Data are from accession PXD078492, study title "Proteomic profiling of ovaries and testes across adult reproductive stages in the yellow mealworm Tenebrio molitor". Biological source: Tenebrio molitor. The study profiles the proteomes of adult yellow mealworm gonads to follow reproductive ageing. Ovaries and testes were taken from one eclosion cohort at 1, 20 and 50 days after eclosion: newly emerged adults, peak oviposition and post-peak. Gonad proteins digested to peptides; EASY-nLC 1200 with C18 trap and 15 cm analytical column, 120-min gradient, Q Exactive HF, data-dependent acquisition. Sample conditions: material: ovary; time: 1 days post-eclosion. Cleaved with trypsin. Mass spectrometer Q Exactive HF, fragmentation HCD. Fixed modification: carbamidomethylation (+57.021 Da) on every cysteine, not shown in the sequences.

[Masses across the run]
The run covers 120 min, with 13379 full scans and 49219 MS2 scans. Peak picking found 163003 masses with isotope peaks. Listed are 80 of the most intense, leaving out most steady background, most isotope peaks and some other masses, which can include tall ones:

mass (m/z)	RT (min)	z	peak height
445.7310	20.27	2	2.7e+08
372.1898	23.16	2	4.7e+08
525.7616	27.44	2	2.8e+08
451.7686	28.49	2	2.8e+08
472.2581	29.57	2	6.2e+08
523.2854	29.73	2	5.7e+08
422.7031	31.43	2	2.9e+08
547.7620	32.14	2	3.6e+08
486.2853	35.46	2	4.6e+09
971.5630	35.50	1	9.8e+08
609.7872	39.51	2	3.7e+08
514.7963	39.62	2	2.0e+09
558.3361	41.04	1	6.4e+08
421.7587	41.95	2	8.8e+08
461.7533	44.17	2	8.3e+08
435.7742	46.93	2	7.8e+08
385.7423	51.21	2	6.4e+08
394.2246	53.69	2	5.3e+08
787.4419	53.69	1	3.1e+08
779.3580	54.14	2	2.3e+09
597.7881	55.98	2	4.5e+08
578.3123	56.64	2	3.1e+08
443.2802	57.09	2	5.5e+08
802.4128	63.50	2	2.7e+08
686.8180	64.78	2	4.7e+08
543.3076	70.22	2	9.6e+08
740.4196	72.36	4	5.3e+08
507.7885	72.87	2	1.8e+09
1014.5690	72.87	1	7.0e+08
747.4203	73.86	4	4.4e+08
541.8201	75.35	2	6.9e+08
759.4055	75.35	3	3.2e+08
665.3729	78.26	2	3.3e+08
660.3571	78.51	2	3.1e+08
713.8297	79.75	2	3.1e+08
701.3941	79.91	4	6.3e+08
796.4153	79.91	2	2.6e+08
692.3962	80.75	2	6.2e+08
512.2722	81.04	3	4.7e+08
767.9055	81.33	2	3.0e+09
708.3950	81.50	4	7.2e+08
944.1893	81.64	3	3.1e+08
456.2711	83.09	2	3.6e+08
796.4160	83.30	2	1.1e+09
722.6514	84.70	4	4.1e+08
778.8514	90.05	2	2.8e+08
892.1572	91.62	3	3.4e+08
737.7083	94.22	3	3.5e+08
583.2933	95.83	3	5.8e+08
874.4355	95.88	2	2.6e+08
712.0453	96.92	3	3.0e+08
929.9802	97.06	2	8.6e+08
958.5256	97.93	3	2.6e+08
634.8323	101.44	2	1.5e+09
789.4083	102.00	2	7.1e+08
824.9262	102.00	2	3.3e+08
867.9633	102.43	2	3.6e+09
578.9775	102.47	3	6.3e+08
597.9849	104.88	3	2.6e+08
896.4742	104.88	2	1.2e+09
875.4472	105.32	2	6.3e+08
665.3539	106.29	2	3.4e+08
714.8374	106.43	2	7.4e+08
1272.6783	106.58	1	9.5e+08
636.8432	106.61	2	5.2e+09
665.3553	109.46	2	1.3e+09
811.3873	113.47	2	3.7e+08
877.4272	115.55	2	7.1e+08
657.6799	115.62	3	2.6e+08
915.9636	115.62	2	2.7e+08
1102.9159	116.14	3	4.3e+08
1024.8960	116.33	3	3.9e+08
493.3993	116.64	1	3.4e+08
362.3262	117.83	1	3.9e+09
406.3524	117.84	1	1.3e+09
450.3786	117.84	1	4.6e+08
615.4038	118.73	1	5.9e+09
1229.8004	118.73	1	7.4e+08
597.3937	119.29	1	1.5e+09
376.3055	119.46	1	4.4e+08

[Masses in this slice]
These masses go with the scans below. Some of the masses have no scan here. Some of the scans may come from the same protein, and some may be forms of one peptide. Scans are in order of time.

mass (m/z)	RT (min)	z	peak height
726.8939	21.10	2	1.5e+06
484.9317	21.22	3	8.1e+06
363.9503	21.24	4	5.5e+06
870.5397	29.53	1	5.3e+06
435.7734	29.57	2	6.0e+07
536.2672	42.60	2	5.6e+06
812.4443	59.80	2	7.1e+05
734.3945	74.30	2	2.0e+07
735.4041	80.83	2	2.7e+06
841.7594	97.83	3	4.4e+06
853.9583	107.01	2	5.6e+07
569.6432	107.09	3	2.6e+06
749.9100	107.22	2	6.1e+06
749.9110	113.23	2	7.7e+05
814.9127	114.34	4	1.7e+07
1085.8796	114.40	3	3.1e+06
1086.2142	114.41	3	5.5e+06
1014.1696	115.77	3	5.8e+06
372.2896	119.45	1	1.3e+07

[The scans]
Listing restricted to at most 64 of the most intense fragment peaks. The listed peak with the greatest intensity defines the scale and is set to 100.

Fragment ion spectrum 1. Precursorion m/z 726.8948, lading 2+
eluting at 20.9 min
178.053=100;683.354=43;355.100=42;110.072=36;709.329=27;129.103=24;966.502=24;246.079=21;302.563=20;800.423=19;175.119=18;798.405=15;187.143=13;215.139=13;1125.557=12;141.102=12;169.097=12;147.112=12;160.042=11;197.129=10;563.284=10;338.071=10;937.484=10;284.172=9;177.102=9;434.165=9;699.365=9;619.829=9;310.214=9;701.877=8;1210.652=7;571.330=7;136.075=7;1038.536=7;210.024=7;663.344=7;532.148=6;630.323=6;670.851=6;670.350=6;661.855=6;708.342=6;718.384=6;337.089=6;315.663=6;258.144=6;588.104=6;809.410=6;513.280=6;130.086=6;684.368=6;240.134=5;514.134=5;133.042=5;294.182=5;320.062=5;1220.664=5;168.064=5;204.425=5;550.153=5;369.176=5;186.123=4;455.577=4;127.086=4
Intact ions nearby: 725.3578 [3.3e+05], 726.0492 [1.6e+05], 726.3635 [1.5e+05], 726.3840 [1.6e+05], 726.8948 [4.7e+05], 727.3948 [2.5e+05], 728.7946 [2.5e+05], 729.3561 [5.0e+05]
Peak identities: 110.072 (imm H); 129.103 (y1-H2O); 800.423 (y7); 187.143 (a2); 215.139 (b2); 1125.557 (y10); 147.112 (y1); 197.129 (b2-H2O); 563.284 (y10 2+); 937.484 (y8); 284.172 (y2); 619.829 (y11 2+); 310.214 (b3-H2O); 1038.536 (y9); 670.851 (y12 2+ isotope); 670.350 (y12 2+); 718.384 (prec-NH3 2+); 513.280 (y4); 130.086 (y1-NH3)
Proposed sequence: ITLSTHTSVTQHK
Estimated probability: 0.99
Protein: Apolipophorin (GEV33_014302, A0A8J6LD42)

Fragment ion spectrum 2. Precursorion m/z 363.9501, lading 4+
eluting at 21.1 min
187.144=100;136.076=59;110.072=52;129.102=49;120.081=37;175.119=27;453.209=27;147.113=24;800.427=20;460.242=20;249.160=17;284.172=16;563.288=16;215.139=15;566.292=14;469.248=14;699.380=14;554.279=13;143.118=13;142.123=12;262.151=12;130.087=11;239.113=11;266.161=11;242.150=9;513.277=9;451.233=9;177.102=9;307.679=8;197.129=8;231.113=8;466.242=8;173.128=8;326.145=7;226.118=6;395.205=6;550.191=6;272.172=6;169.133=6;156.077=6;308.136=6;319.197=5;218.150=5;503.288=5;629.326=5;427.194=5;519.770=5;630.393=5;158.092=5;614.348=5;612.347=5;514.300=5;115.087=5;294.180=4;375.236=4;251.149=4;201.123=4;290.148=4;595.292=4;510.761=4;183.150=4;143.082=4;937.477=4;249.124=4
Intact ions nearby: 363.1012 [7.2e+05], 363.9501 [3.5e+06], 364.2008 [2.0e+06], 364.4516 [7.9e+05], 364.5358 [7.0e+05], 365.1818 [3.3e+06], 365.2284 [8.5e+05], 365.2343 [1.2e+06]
Same neutral mass as scan 1, at another charge and at about the same time. Shared peaks include that scan's b2, y1, y2, y4, y7, y8 and y10 2+.
Peak identities: 187.144 (a2); 110.072 (imm H); 129.102 (y1-H2O); 147.113 (y1); 800.427 (y7); 460.242 (y8-H2O 2+); 284.172 (y2); 563.288 (y10 2+); 215.139 (b2); 469.248 (y8 2+); 699.380 (y6); 554.279 (y10-H2O 2+); 130.087 (y1-NH3); 239.113 (int(TH)); 266.161 (y2-H2O); 513.277 (y4); 197.129 (b2-H2O); 466.242 (int(VTQH)); 173.128 (int(LS-CO)); 326.145 (int(STH)); 395.205 (y3-NH3); 308.136 (int(STH-H2O)); 427.194 (int(STHT)); 519.770 (y9 2+); 612.347 (y5); 201.123 (int(LS)); 510.761 (y9-H2O 2+); 937.477 (y8)
Proposed sequence: ITLSTHTSVTQHK
Estimated probability: 0.99
Protein: Apolipophorin (GEV33_014302, A0A8J6LD42)

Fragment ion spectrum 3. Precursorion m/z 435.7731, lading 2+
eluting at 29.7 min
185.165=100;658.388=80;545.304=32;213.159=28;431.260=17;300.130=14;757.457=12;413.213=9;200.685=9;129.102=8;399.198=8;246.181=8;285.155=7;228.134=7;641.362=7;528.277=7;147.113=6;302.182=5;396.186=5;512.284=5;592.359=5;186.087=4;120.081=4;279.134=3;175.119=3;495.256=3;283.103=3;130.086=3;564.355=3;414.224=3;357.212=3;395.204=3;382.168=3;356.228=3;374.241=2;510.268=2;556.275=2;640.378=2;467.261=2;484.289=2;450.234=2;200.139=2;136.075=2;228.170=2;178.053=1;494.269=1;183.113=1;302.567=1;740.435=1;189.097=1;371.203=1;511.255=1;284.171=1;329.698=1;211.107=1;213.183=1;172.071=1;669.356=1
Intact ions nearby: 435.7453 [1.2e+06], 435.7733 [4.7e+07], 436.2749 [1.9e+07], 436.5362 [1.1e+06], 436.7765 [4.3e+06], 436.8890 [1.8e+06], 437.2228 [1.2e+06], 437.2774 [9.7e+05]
Peak identities: 185.165 (a2); 658.388 (y6); 545.304 (y5); 213.159 (b2); 431.260 (y4); 300.130 (int(NGQ)); 757.457 (y7); 413.213 (int(INGQ)); 129.102 (y1-H2O); 399.198 (int(NGQV)); 246.181 (y2); 285.155 (int(ING)); 228.134 (int(IN)); 641.362 (y6-NH3); 528.277 (y5-NH3); 147.113 (y1); 186.087 (int(GQ)); 130.086 (y1-NH3); 357.212 (y3-NH3); 356.228 (y3-H2O); 374.241 (y3); 200.139 (int(IN-CO)); 228.170 (y2-H2O); 740.435 (y7-NH3); 329.698 (y6 2+); 172.071 (int(NG))
Proposed sequence: LVINGQVK
Estimated probability: 0.99
Protein: Apolipophorin (GEV33_014302, A0A8J6LD42)

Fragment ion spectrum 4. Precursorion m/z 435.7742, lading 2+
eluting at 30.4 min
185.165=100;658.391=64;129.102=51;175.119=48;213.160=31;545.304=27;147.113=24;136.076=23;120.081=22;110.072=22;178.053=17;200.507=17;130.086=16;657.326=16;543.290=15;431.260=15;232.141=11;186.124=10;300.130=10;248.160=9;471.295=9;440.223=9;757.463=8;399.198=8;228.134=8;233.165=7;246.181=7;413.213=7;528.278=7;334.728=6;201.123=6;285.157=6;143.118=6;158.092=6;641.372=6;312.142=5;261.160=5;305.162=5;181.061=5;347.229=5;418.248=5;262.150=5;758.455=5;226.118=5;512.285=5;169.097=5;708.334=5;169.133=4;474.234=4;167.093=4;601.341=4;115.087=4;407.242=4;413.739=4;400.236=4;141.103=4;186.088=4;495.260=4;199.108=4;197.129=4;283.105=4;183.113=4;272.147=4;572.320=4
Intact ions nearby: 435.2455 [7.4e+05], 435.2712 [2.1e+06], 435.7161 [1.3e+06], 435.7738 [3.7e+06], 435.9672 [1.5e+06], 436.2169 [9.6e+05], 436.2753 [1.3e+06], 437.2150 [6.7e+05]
The same precursor as scan 3. Recurring here: that scan's b2, y1, y2, y4, y5, y6 and y7.
Peak identities: 185.165 (a2); 658.391 (y6); 129.102 (y1-H2O); 213.160 (b2); 545.304 (y5); 147.113 (y1); 130.086 (y1-NH3); 431.260 (y4); 300.130 (int(NGQ)); 757.463 (y7); 399.198 (int(NGQV)); 246.181 (y2); 413.213 (int(INGQ)); 528.278 (y5-NH3); 285.157 (int(ING))
Proposed sequence: LVINGQVK
Estimated probability: 0.99
Protein: Apolipophorin (GEV33_014302, A0A8J6LD42)

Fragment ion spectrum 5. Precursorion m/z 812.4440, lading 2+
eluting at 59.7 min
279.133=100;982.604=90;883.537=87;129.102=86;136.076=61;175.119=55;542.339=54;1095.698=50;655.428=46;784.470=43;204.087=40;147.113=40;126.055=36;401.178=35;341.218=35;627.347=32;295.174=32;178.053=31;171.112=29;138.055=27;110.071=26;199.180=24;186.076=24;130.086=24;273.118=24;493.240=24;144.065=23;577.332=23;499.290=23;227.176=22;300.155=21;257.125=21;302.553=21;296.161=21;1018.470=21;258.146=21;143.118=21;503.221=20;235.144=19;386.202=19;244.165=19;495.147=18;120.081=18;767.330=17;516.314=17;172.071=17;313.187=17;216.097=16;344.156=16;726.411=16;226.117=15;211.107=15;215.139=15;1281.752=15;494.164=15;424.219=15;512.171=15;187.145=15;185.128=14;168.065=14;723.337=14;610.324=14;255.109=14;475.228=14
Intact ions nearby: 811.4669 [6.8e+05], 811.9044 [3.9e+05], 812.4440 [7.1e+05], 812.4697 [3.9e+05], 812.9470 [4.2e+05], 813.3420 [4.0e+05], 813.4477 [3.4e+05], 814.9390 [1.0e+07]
Peak identities: 982.604 (y9); 883.537 (y8); 175.119 (y1); 542.339 (y5); 1095.698 (y10); 655.428 (y6); 784.470 (y7); 300.155 (int(GEI)); 172.071 (b2); 1281.752 (y12); 512.171 (b6-NH3); 723.337 (b8-H2O)
Proposed sequence: GNGNGEIVVELPAAKR
Estimated probability: 0.99
Protein: Apolipophorin (GEV33_014302, A0A8J6LD42)

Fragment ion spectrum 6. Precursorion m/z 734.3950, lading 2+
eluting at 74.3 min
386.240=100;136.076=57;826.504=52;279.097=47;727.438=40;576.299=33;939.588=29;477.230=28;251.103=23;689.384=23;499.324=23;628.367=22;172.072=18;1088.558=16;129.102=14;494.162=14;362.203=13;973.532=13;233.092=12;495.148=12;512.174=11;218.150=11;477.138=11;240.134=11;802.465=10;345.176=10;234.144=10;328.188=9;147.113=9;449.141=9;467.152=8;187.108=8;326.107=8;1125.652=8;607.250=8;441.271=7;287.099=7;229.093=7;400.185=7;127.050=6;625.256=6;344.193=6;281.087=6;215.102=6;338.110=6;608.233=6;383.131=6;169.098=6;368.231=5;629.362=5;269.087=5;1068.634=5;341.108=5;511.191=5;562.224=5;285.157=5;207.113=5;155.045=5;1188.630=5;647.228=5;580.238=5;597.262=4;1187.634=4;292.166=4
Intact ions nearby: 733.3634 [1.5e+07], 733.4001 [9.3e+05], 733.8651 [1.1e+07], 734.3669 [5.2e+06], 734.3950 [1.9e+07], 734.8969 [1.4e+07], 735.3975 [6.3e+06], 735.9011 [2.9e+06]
Relative to scan 5, this peptide measures about 156.10 Da lighter. The peaks in common include that scan's b2. Moved by the same mass: that scan's y5 to 386.240 (y4 here), y6 to 499.324 (y5 here), y7 to 628.367 (y6 here), y8 to 727.438 (y7 here), y9 to 826.504 (y8 here).
Peak identities: 386.240 (y4); 826.504 (y8); 727.438 (y7); 939.588 (y9); 499.324 (y5); 628.367 (y6); 172.072 (b2); 129.102 (y1-H2O); 512.174 (b6-NH3); 218.150 (y2); 240.134 (int(PAA)); 328.188 (int(VVE)); 147.113 (y1); 326.107 (b4-NH3); 1125.652 (y11); 441.271 (int(EIVV)); 229.093 (b3); 625.256 (b7-NH3); 383.131 (b5-NH3); 169.098 (int(PA)); 368.231 (y4-H2O); 1068.634 (y10); 511.191 (b6-H2O); 155.045 (b2-NH3)
Proposed sequence: GNGNGEIVVELPAAK
Estimated probability: 0.99
Protein: Apolipophorin (GEV33_014302, A0A8J6LD42)
Likely interfering peptide: YDVDGNLIVDQSK, charge 2, m/z 733.36; its peaks: 234.144 (y2); 279.097 (b2); 362.203 (y3); 477.230 (y4); 576.299 (y5); 689.384 (y6); 802.465 (y7); 973.532 (y9); 1088.558 (y10); 1187.634 (y11)

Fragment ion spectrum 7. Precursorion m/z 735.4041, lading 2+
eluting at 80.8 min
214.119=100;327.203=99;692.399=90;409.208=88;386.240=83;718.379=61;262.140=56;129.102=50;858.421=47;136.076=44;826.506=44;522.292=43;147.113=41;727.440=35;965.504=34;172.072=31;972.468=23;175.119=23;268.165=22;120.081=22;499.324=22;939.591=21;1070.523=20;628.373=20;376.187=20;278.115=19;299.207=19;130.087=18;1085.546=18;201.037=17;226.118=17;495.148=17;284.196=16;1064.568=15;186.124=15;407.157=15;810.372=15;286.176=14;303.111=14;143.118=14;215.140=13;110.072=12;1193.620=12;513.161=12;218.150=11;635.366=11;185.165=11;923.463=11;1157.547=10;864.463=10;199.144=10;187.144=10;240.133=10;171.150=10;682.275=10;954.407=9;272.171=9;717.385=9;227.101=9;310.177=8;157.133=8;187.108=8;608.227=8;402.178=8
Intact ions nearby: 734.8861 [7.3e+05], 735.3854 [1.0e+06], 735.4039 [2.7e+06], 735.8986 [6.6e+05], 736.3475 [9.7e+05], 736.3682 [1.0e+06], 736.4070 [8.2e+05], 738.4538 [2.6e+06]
Peak identities: 386.240 (y4); 129.102 (y1-H2O); 826.506 (y8); 147.113 (y1); 727.440 (y7); 172.072 (b2); 499.324 (y5); 939.591 (y9); 628.373 (y6); 130.087 (y1-NH3); 218.150 (y2); 240.133 (int(PAA))
Proposed sequence: GNGNGEIVVELPAAK selected as M+2
Estimated probability: 0.65
Alternatives: GNGN[Deamidated]GEIVVELPAAK selected as M+1 [0.25]
Protein: Apolipophorin (GEV33_014302, A0A8J6LD42)

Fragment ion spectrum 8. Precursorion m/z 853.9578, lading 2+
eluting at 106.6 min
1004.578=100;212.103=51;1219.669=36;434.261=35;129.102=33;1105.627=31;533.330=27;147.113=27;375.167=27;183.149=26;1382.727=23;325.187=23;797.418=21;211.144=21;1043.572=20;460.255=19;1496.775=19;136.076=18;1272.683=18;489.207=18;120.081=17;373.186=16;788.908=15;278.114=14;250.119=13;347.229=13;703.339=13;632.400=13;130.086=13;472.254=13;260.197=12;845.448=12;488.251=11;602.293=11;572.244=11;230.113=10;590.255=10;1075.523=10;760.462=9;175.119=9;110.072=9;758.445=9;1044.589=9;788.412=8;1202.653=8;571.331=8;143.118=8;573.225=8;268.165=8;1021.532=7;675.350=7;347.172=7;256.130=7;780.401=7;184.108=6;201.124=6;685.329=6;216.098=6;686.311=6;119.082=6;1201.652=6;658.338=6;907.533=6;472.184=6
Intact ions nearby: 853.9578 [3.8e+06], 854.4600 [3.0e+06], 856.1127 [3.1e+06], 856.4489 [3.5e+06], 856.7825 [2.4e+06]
Peak identities: 1004.578 (y9); 212.103 (int(PN)); 1219.669 (y11); 434.261 (y4); 129.102 (y1-H2O); 1105.627 (y10); 533.330 (y5); 147.113 (y1); 375.167 (int(PNY)); 183.149 (a2); 1382.727 (y12); 325.187 (b3); 797.418 (y14 2+); 211.144 (b2); 460.255 (a4); 1496.775 (y13); 136.076 (imm Y); 489.207 (int(PNYN)); 120.081 (imm F); 373.186 (int(PFQ)); 788.908 (y14-NH3 2+); 278.114 (int(NY)); 250.119 (int(NY-CO)); 347.229 (y3); 703.339 (b6); 632.400 (y6); 130.086 (y1-NH3); 472.254 (int(PFQV)); 260.197 (y2); 845.448 (prec-NH3 2+); 488.251 (b4); 602.293 (b5); 590.255 (int(PNYNT)); 1075.523 (b9); 760.462 (y7); 788.412 (y14-H2O 2+); 1202.653 (y11-H2O isotope); 675.350 (a6); 184.108 (int(PN-CO)); 201.124 (int(SL)); 685.329 (b6-H2O); 216.098 (int(NT)); 686.311 (b6-NH3); 1201.652 (y11-H2O); 907.533 (y8)
Proposed sequence: LPNYNTPFQVVSSLK
Estimated probability: 0.99
Protein: Apolipophorin (GEV33_014302, A0A8J6LD42)

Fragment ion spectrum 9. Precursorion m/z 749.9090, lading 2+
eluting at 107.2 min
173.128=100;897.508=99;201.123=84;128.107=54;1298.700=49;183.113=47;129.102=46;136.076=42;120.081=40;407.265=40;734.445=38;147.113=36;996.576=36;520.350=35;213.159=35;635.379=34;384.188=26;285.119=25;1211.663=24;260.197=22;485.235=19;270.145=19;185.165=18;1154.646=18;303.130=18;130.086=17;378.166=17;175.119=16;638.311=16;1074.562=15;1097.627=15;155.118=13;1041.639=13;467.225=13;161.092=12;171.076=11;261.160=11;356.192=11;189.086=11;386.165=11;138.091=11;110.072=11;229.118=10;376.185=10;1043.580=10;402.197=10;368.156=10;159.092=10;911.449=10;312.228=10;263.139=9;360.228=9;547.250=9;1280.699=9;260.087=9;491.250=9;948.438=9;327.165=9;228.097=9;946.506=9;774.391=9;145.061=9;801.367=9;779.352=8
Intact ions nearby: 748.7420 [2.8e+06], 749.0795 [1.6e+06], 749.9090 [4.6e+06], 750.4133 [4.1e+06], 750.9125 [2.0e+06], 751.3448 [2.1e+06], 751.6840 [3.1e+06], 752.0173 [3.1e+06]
Peak identities: 173.128 (a2); 897.508 (y7); 201.123 (b2); 1298.700 (y12); 183.113 (b2-H2O); 129.102 (y1-H2O); 136.076 (imm Y); 120.081 (imm F); 407.265 (y3); 734.445 (y6); 147.113 (y1); 996.576 (y8); 520.350 (y4); 635.379 (y5); 384.188 (b5-H2O); 1211.663 (y11); 260.197 (y2); 485.235 (b6-H2O); 270.145 (b3-H2O); 1154.646 (y10); 303.130 (int(TSGG)); 130.086 (y1-NH3); 378.166 (int(YVD)); 1097.627 (y9); 161.092 (int(TS-CO)); 171.076 (int(TS-H2O)); 261.160 (int(IF)); 189.086 (int(TS)); 229.118 (int(DI)); 376.185 (int(DIF)); 402.197 (b5); 263.139 (int(VY)); 1280.699 (y12-H2O); 491.250 (int(YVDI)); 327.165 (b4-H2O); 145.061 (int(SG))
Proposed sequence: VTSGGTVYVDIFLK
Estimated probability: 0.99
Protein: Apolipophorin (GEV33_014302, A0A8J6LD42)

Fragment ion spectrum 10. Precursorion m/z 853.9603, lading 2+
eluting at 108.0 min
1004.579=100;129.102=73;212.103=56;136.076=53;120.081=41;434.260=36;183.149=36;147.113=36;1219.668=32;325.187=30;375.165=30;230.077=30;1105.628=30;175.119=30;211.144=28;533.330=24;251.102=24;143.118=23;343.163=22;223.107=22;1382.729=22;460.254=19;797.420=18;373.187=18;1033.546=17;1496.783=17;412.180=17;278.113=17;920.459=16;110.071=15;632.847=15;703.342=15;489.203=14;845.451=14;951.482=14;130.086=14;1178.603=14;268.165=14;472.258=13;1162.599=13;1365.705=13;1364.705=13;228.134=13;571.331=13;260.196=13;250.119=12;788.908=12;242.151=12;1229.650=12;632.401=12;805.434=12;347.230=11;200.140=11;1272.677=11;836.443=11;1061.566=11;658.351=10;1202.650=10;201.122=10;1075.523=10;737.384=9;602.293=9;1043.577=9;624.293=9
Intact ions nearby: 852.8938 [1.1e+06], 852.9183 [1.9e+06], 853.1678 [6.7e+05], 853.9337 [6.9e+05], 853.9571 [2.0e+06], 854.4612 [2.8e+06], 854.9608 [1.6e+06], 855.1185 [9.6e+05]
Same precursor as scan 8. Recurring here: that scan's y5, y6, y9, y10, y11, y12, y13 and y14 2+.
Peak identities: 1004.579 (y9); 129.102 (y1-H2O); 212.103 (int(PN)); 136.076 (imm Y); 120.081 (imm F); 434.260 (y4); 183.149 (a2); 147.113 (y1); 1219.668 (y11); 325.187 (b3); 375.165 (int(PNY)); 1105.628 (y10); 211.144 (b2); 533.330 (y5); 1382.729 (y12); 797.420 (y14 2+); 373.187 (int(PFQ)); 1496.783 (y13); 278.113 (int(NY)); 703.342 (b6); 845.451 (prec-NH3 2+); 130.086 (y1-NH3); 472.258 (int(PFQV)); 1365.705 (y12-NH3); 1364.705 (y12-H2O); 228.134 (int(QV)); 260.196 (y2); 250.119 (int(NY-CO)); 788.908 (y14-NH3 2+); 632.401 (y6); 347.230 (y3); 200.140 (int(QV-CO)); 1202.650 (y11-NH3); 201.122 (int(SL)); 1075.523 (b9); 602.293 (b5)
Proposed sequence: LPNYNTPFQVVSSLK
Estimated probability: 0.99
Protein: Apolipophorin (GEV33_014302, A0A8J6LD42)

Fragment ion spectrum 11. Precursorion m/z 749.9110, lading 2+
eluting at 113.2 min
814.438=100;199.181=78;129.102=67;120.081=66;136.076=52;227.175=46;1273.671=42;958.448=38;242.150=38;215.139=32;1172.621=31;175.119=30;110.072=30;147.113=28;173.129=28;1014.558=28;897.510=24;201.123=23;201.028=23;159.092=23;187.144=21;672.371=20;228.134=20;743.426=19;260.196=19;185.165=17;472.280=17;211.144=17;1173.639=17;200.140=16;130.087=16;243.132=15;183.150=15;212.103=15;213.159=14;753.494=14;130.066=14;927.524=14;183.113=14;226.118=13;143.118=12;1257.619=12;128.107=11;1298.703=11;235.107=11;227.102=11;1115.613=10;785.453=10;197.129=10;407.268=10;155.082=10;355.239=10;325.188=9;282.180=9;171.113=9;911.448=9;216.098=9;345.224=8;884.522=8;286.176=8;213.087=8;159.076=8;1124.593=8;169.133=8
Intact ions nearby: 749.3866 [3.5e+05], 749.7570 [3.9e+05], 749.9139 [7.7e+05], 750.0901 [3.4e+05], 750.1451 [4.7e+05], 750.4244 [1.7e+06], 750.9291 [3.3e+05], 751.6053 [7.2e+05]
The same precursor as scan 9, but 6 min later. Recurring here: that scan's b2, y1, y2, y3, y7 and y12.
Peak identities: 129.102 (y1-H2O); 120.081 (imm F); 136.076 (imm Y); 147.113 (y1); 173.129 (a2); 897.510 (y7); 201.123 (b2); 260.196 (y2); 130.087 (y1-NH3); 183.113 (b2-H2O); 1298.703 (y12); 407.268 (y3); 216.098 (int(GGT))
Proposed sequence: VTSGGTVYVDIFLK
Estimated probability: 0.90
Protein: Apolipophorin (GEV33_014302, A0A8J6LD42)

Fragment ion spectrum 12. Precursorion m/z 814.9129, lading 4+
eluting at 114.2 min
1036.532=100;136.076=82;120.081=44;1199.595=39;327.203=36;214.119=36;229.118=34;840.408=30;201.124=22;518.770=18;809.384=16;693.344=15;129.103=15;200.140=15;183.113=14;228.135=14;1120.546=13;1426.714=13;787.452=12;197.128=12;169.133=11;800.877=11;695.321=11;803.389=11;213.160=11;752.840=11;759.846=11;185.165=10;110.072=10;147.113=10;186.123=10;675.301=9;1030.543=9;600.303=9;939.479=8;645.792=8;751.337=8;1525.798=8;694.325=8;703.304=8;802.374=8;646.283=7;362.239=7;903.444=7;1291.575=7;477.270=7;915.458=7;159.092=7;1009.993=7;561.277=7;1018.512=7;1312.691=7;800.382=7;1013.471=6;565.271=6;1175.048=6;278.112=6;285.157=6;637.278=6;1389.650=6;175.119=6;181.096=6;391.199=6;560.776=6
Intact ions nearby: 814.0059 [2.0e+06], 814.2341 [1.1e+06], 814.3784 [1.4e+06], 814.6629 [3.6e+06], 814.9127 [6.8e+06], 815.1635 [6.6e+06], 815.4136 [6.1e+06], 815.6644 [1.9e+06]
Peak identities: 1036.532 (y9); 136.076 (imm Y); 120.081 (imm F); 1199.595 (y10); 327.203 (int(NVI)); 214.119 (int(NV)); 229.118 (b2); 840.408 (y7); 201.124 (a2); 518.770 (y9 2+); 809.384 (b14 2+); 693.344 (y6); 129.103 (y1-H2O); 200.140 (int(NI-CO)); 228.135 (int(NI)); 1426.714 (y12); 197.128 (int(PV)); 169.133 (int(PV-CO)); 800.877 (b14-NH3 2+); 213.160 (int(VI)); 759.846 (b13 2+); 185.165 (int(VI-CO)); 110.072 (imm H); 147.113 (y1); 186.123 (int(NV-CO)); 675.301 (int(PVFSED)); 600.303 (y10 2+); 939.479 (y8); 751.337 (b13-NH3 2+); 1525.798 (y13); 362.239 (y3); 477.270 (y4); 915.458 (b8); 1018.512 (y9-H2O); 1312.691 (y11); 800.382 (b14-H2O 2+); 278.112 (int(NY)); 391.199 (int(NIY))
Proposed sequence: IDSTFTIHDPNYNVIVNIYPVFSEDKSK selected as M+1
Estimated probability: 0.99
Protein: Apolipophorin (GEV33_014302, A0A8J6LD42)

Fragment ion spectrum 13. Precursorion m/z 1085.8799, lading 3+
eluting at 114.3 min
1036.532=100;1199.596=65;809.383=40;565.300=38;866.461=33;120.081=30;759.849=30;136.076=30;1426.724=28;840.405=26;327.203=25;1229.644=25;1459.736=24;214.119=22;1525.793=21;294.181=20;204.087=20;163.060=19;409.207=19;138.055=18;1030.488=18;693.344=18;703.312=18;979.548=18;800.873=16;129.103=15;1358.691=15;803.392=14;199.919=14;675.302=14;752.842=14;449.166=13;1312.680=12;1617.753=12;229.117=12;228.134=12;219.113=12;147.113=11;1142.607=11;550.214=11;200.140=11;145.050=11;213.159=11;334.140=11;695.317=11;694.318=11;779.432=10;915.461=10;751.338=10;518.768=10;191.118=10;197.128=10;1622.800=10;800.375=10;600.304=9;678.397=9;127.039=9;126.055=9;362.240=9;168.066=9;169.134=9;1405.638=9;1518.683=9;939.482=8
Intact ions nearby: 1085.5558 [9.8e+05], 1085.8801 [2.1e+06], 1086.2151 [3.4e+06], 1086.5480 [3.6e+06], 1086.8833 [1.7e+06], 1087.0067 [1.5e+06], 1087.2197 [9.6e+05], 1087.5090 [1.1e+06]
Peak identities: 1036.532 (y9); 1199.596 (y10); 809.383 (b14 2+); 120.081 (imm F); 759.849 (b13 2+); 136.076 (imm Y); 1426.724 (y12); 840.405 (y7); 327.203 (int(NVI)); 214.119 (int(NV)); 1525.793 (y13); 1030.488 (b9); 693.344 (y6); 800.873 (b14-NH3 2+); 129.103 (y1-H2O); 675.302 (int(PVFSED)); 1312.680 (y11); 1617.753 (b14); 229.117 (b2); 228.134 (int(NI)); 147.113 (y1); 200.140 (int(NI-CO)); 213.159 (int(VI)); 694.318 (b12-NH3 2+); 915.461 (b8); 751.338 (b13-NH3 2+); 518.768 (y9 2+); 197.128 (int(PV)); 800.375 (b14-H2O 2+); 600.304 (y10 2+); 362.240 (y3); 169.134 (int(PV-CO)); 1518.683 (b13); 939.482 (y8)
Proposed sequence: IDSTFTIHDPNYNVIVNIYPVFSEDKSK
Estimated probability: 0.99
Protein: Apolipophorin (GEV33_014302, A0A8J6LD42)
Likely interfering peptide: FADDTYTESYISTIGVDFK, charge 2, m/z 1086.51; its peaks: 219.113 (b2); 294.181 (y2); 334.140 (b3); 409.207 (y3); 449.166 (b4); 550.214 (b5); 565.300 (y5); 779.432 (y7); 866.461 (y8); 979.548 (y9); 1142.607 (y10); 1229.644 (y11); 1358.691 (y12); 1459.736 (y13); 1622.800 (y14)

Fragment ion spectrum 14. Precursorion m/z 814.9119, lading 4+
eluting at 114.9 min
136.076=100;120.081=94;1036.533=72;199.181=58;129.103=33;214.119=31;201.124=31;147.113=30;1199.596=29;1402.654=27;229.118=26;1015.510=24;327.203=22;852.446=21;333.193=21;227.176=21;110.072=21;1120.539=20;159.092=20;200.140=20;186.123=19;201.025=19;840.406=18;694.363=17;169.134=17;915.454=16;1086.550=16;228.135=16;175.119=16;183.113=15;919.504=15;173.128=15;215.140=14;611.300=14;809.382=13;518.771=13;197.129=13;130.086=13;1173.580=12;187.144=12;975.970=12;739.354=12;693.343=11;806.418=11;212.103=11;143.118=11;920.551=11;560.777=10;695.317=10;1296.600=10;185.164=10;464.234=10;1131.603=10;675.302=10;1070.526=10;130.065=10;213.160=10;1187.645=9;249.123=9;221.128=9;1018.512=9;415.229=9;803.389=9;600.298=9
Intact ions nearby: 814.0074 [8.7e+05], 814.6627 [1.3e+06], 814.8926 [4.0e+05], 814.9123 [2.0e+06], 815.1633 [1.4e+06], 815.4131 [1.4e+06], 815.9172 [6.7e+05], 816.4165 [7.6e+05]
Peak identities: 136.076 (imm Y); 120.081 (imm F); 1036.533 (y9); 129.103 (y1-H2O); 201.124 (a2); 147.113 (y1); 1199.596 (y10); 229.118 (b2); 327.203 (int(NVI)); 110.072 (imm H); 840.406 (y7); 915.454 (b8); 809.382 (b14 2+); 518.771 (y9 2+); 130.086 (y1-NH3); 693.343 (y6); 675.302 (int(PVFSED)); 1018.512 (y9-H2O); 600.298 (y10 2+)
Proposed sequence: IDSTFTIHDPNYNVIVNIYPVFSEDKSK selected as M+1
Estimated probability: 0.90
Protein: Apolipophorin (GEV33_014302, A0A8J6LD42)

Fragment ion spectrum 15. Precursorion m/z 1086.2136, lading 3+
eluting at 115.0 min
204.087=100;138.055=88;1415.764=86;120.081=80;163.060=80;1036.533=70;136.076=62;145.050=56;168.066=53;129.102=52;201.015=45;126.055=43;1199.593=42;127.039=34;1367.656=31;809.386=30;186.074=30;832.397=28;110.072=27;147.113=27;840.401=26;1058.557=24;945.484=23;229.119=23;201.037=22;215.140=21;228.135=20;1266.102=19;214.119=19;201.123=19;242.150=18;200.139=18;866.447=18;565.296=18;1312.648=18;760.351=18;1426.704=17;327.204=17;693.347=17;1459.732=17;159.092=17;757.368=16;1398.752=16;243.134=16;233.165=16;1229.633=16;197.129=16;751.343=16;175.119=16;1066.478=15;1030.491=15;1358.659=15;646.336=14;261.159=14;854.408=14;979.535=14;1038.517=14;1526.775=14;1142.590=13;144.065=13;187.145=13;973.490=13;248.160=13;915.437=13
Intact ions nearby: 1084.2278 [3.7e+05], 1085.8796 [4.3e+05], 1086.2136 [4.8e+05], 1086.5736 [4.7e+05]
Peak identities: 120.081 (imm F); 1036.533 (y9); 136.076 (imm Y); 129.102 (y1-H2O); 1199.593 (y10); 809.386 (b14 2+); 110.072 (imm H); 147.113 (y1); 840.401 (y7); 229.119 (b2); 201.123 (a2); 1426.704 (y12); 327.204 (int(NVI)); 693.347 (y6); 751.343 (b13-NH3 2+); 1030.491 (b9)
Proposed sequence: IDSTFTIHDPNYNVIVNIYPVFSEDKSK selected as M+1
Estimated probability: 0.90
Protein: Apolipophorin (GEV33_014302, A0A8J6LD42)

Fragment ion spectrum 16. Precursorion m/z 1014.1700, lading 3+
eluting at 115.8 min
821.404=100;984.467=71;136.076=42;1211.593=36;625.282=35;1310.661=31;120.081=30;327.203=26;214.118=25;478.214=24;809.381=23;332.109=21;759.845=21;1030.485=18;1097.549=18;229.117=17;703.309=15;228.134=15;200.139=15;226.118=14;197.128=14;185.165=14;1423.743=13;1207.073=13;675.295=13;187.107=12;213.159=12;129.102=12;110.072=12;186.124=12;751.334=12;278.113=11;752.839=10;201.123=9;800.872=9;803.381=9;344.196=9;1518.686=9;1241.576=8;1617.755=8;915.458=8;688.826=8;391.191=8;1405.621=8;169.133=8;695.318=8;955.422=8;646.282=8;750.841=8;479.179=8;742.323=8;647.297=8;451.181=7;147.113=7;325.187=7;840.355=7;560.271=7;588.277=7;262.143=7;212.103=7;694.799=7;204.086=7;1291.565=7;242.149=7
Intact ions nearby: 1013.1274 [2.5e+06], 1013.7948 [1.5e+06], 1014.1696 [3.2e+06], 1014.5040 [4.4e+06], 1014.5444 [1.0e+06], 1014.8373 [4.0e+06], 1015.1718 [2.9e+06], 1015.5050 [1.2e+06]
Against scan 13, this peptide measures about 215.13 Da lighter. Shared peaks include that scan's b2, b8, b9, b13, b13 2+, b14, b14 2+ and y1. Moved by the same mass: that scan's y6 to 478.214 (y4 here), y7 to 625.282 (y5 here), y9 to 821.404 (y7 here), y10 to 984.467 (y8 here), y11 to 1097.549 (y9 here).
Peak identities: 821.404 (y7); 984.467 (y8); 136.076 (imm Y); 1211.593 (y10); 625.282 (y5); 1310.661 (y11); 120.081 (imm F); 327.203 (int(NVI)); 214.118 (int(NV)); 478.214 (y4); 809.381 (b14 2+); 332.109 (int(SED)); 759.845 (b13 2+); 1030.485 (b9); 1097.549 (y9); 229.117 (b2); 228.134 (int(NI)); 200.139 (int(NI-CO)); 197.128 (int(PV)); 185.165 (int(VI-CO)); 1423.743 (y12); 675.295 (int(PVFSED)); 213.159 (int(VI)); 129.102 (y1-H2O); 110.072 (imm H); 186.124 (int(NV-CO)); 751.334 (b13-NH3 2+); 278.113 (int(NY)); 201.123 (a2); 800.872 (b14-NH3 2+); 344.196 (int(PVF)); 1518.686 (b13); 1241.576 (b11); 1617.755 (b14); 915.458 (b8); 169.133 (int(PV-CO)); 750.841 (b13-H2O 2+); 479.179 (int(FSED)); 647.297 (b6-H2O); 451.181 (int(DSTF)); 147.113 (y1); 560.271 (int(PVFSE)); 588.277 (int(PNYNV)); 262.143 (y2); 212.103 (int(PN))
Proposed sequence: IDSTFTIHDPNYNVIVNIYPVFSEDK
Estimated probability: 0.99
Protein: Apolipophorin (GEV33_014302, A0A8J6LD42)

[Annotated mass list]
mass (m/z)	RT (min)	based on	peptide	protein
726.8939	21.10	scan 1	ITLSTHTSVTQHK	Apolipophorin (A0A8J6LD42)
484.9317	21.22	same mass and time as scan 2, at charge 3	ITLSTHTSVTQHK	Apolipophorin (A0A8J6LD42)
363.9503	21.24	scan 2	ITLSTHTSVTQHK	Apolipophorin (A0A8J6LD42)
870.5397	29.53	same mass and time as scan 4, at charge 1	LVINGQVK	Apolipophorin (A0A8J6LD42)
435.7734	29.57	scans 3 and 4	LVINGQVK	Apolipophorin (A0A8J6LD42)
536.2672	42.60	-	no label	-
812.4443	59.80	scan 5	GNGNGEIVVELPAAKR	Apolipophorin (A0A8J6LD42)
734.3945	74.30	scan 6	GNGNGEIVVELPAAK	Apolipophorin (A0A8J6LD42)
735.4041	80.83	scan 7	GNGNGEIVVELPAAK selected as M+2 (uncertain)	Apolipophorin (A0A8J6LD42)
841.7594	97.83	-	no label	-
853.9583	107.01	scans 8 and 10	LPNYNTPFQVVSSLK	Apolipophorin (A0A8J6LD42)
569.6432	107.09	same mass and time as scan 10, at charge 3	LPNYNTPFQVVSSLK	Apolipophorin (A0A8J6LD42)
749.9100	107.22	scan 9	VTSGGTVYVDIFLK	Apolipophorin (A0A8J6LD42)
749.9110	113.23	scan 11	VTSGGTVYVDIFLK	Apolipophorin (A0A8J6LD42)
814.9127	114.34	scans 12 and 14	IDSTFTIHDPNYNVIVNIYPVFSEDKSK selected as M+1	Apolipophorin (A0A8J6LD42)
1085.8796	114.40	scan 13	IDSTFTIHDPNYNVIVNIYPVFSEDKSK	Apolipophorin (A0A8J6LD42)
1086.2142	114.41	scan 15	IDSTFTIHDPNYNVIVNIYPVFSEDKSK selected as M+1	Apolipophorin (A0A8J6LD42)
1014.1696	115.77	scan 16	IDSTFTIHDPNYNVIVNIYPVFSEDK	Apolipophorin (A0A8J6LD42)
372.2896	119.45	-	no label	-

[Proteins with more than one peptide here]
- Scans 1, 2, 3, 4, 5, 6, 7, 8, 9, 10, 11, 12, 13, 14, 15 and 16: 8 peptides of Apolipophorin (GEV33_014302, A0A8J6LD42). These scans cover residues 1366-1380, 1392-1405, 1424-1431, 1435-1450, 1454-1481 and 1483-1495 of its 3355 residues.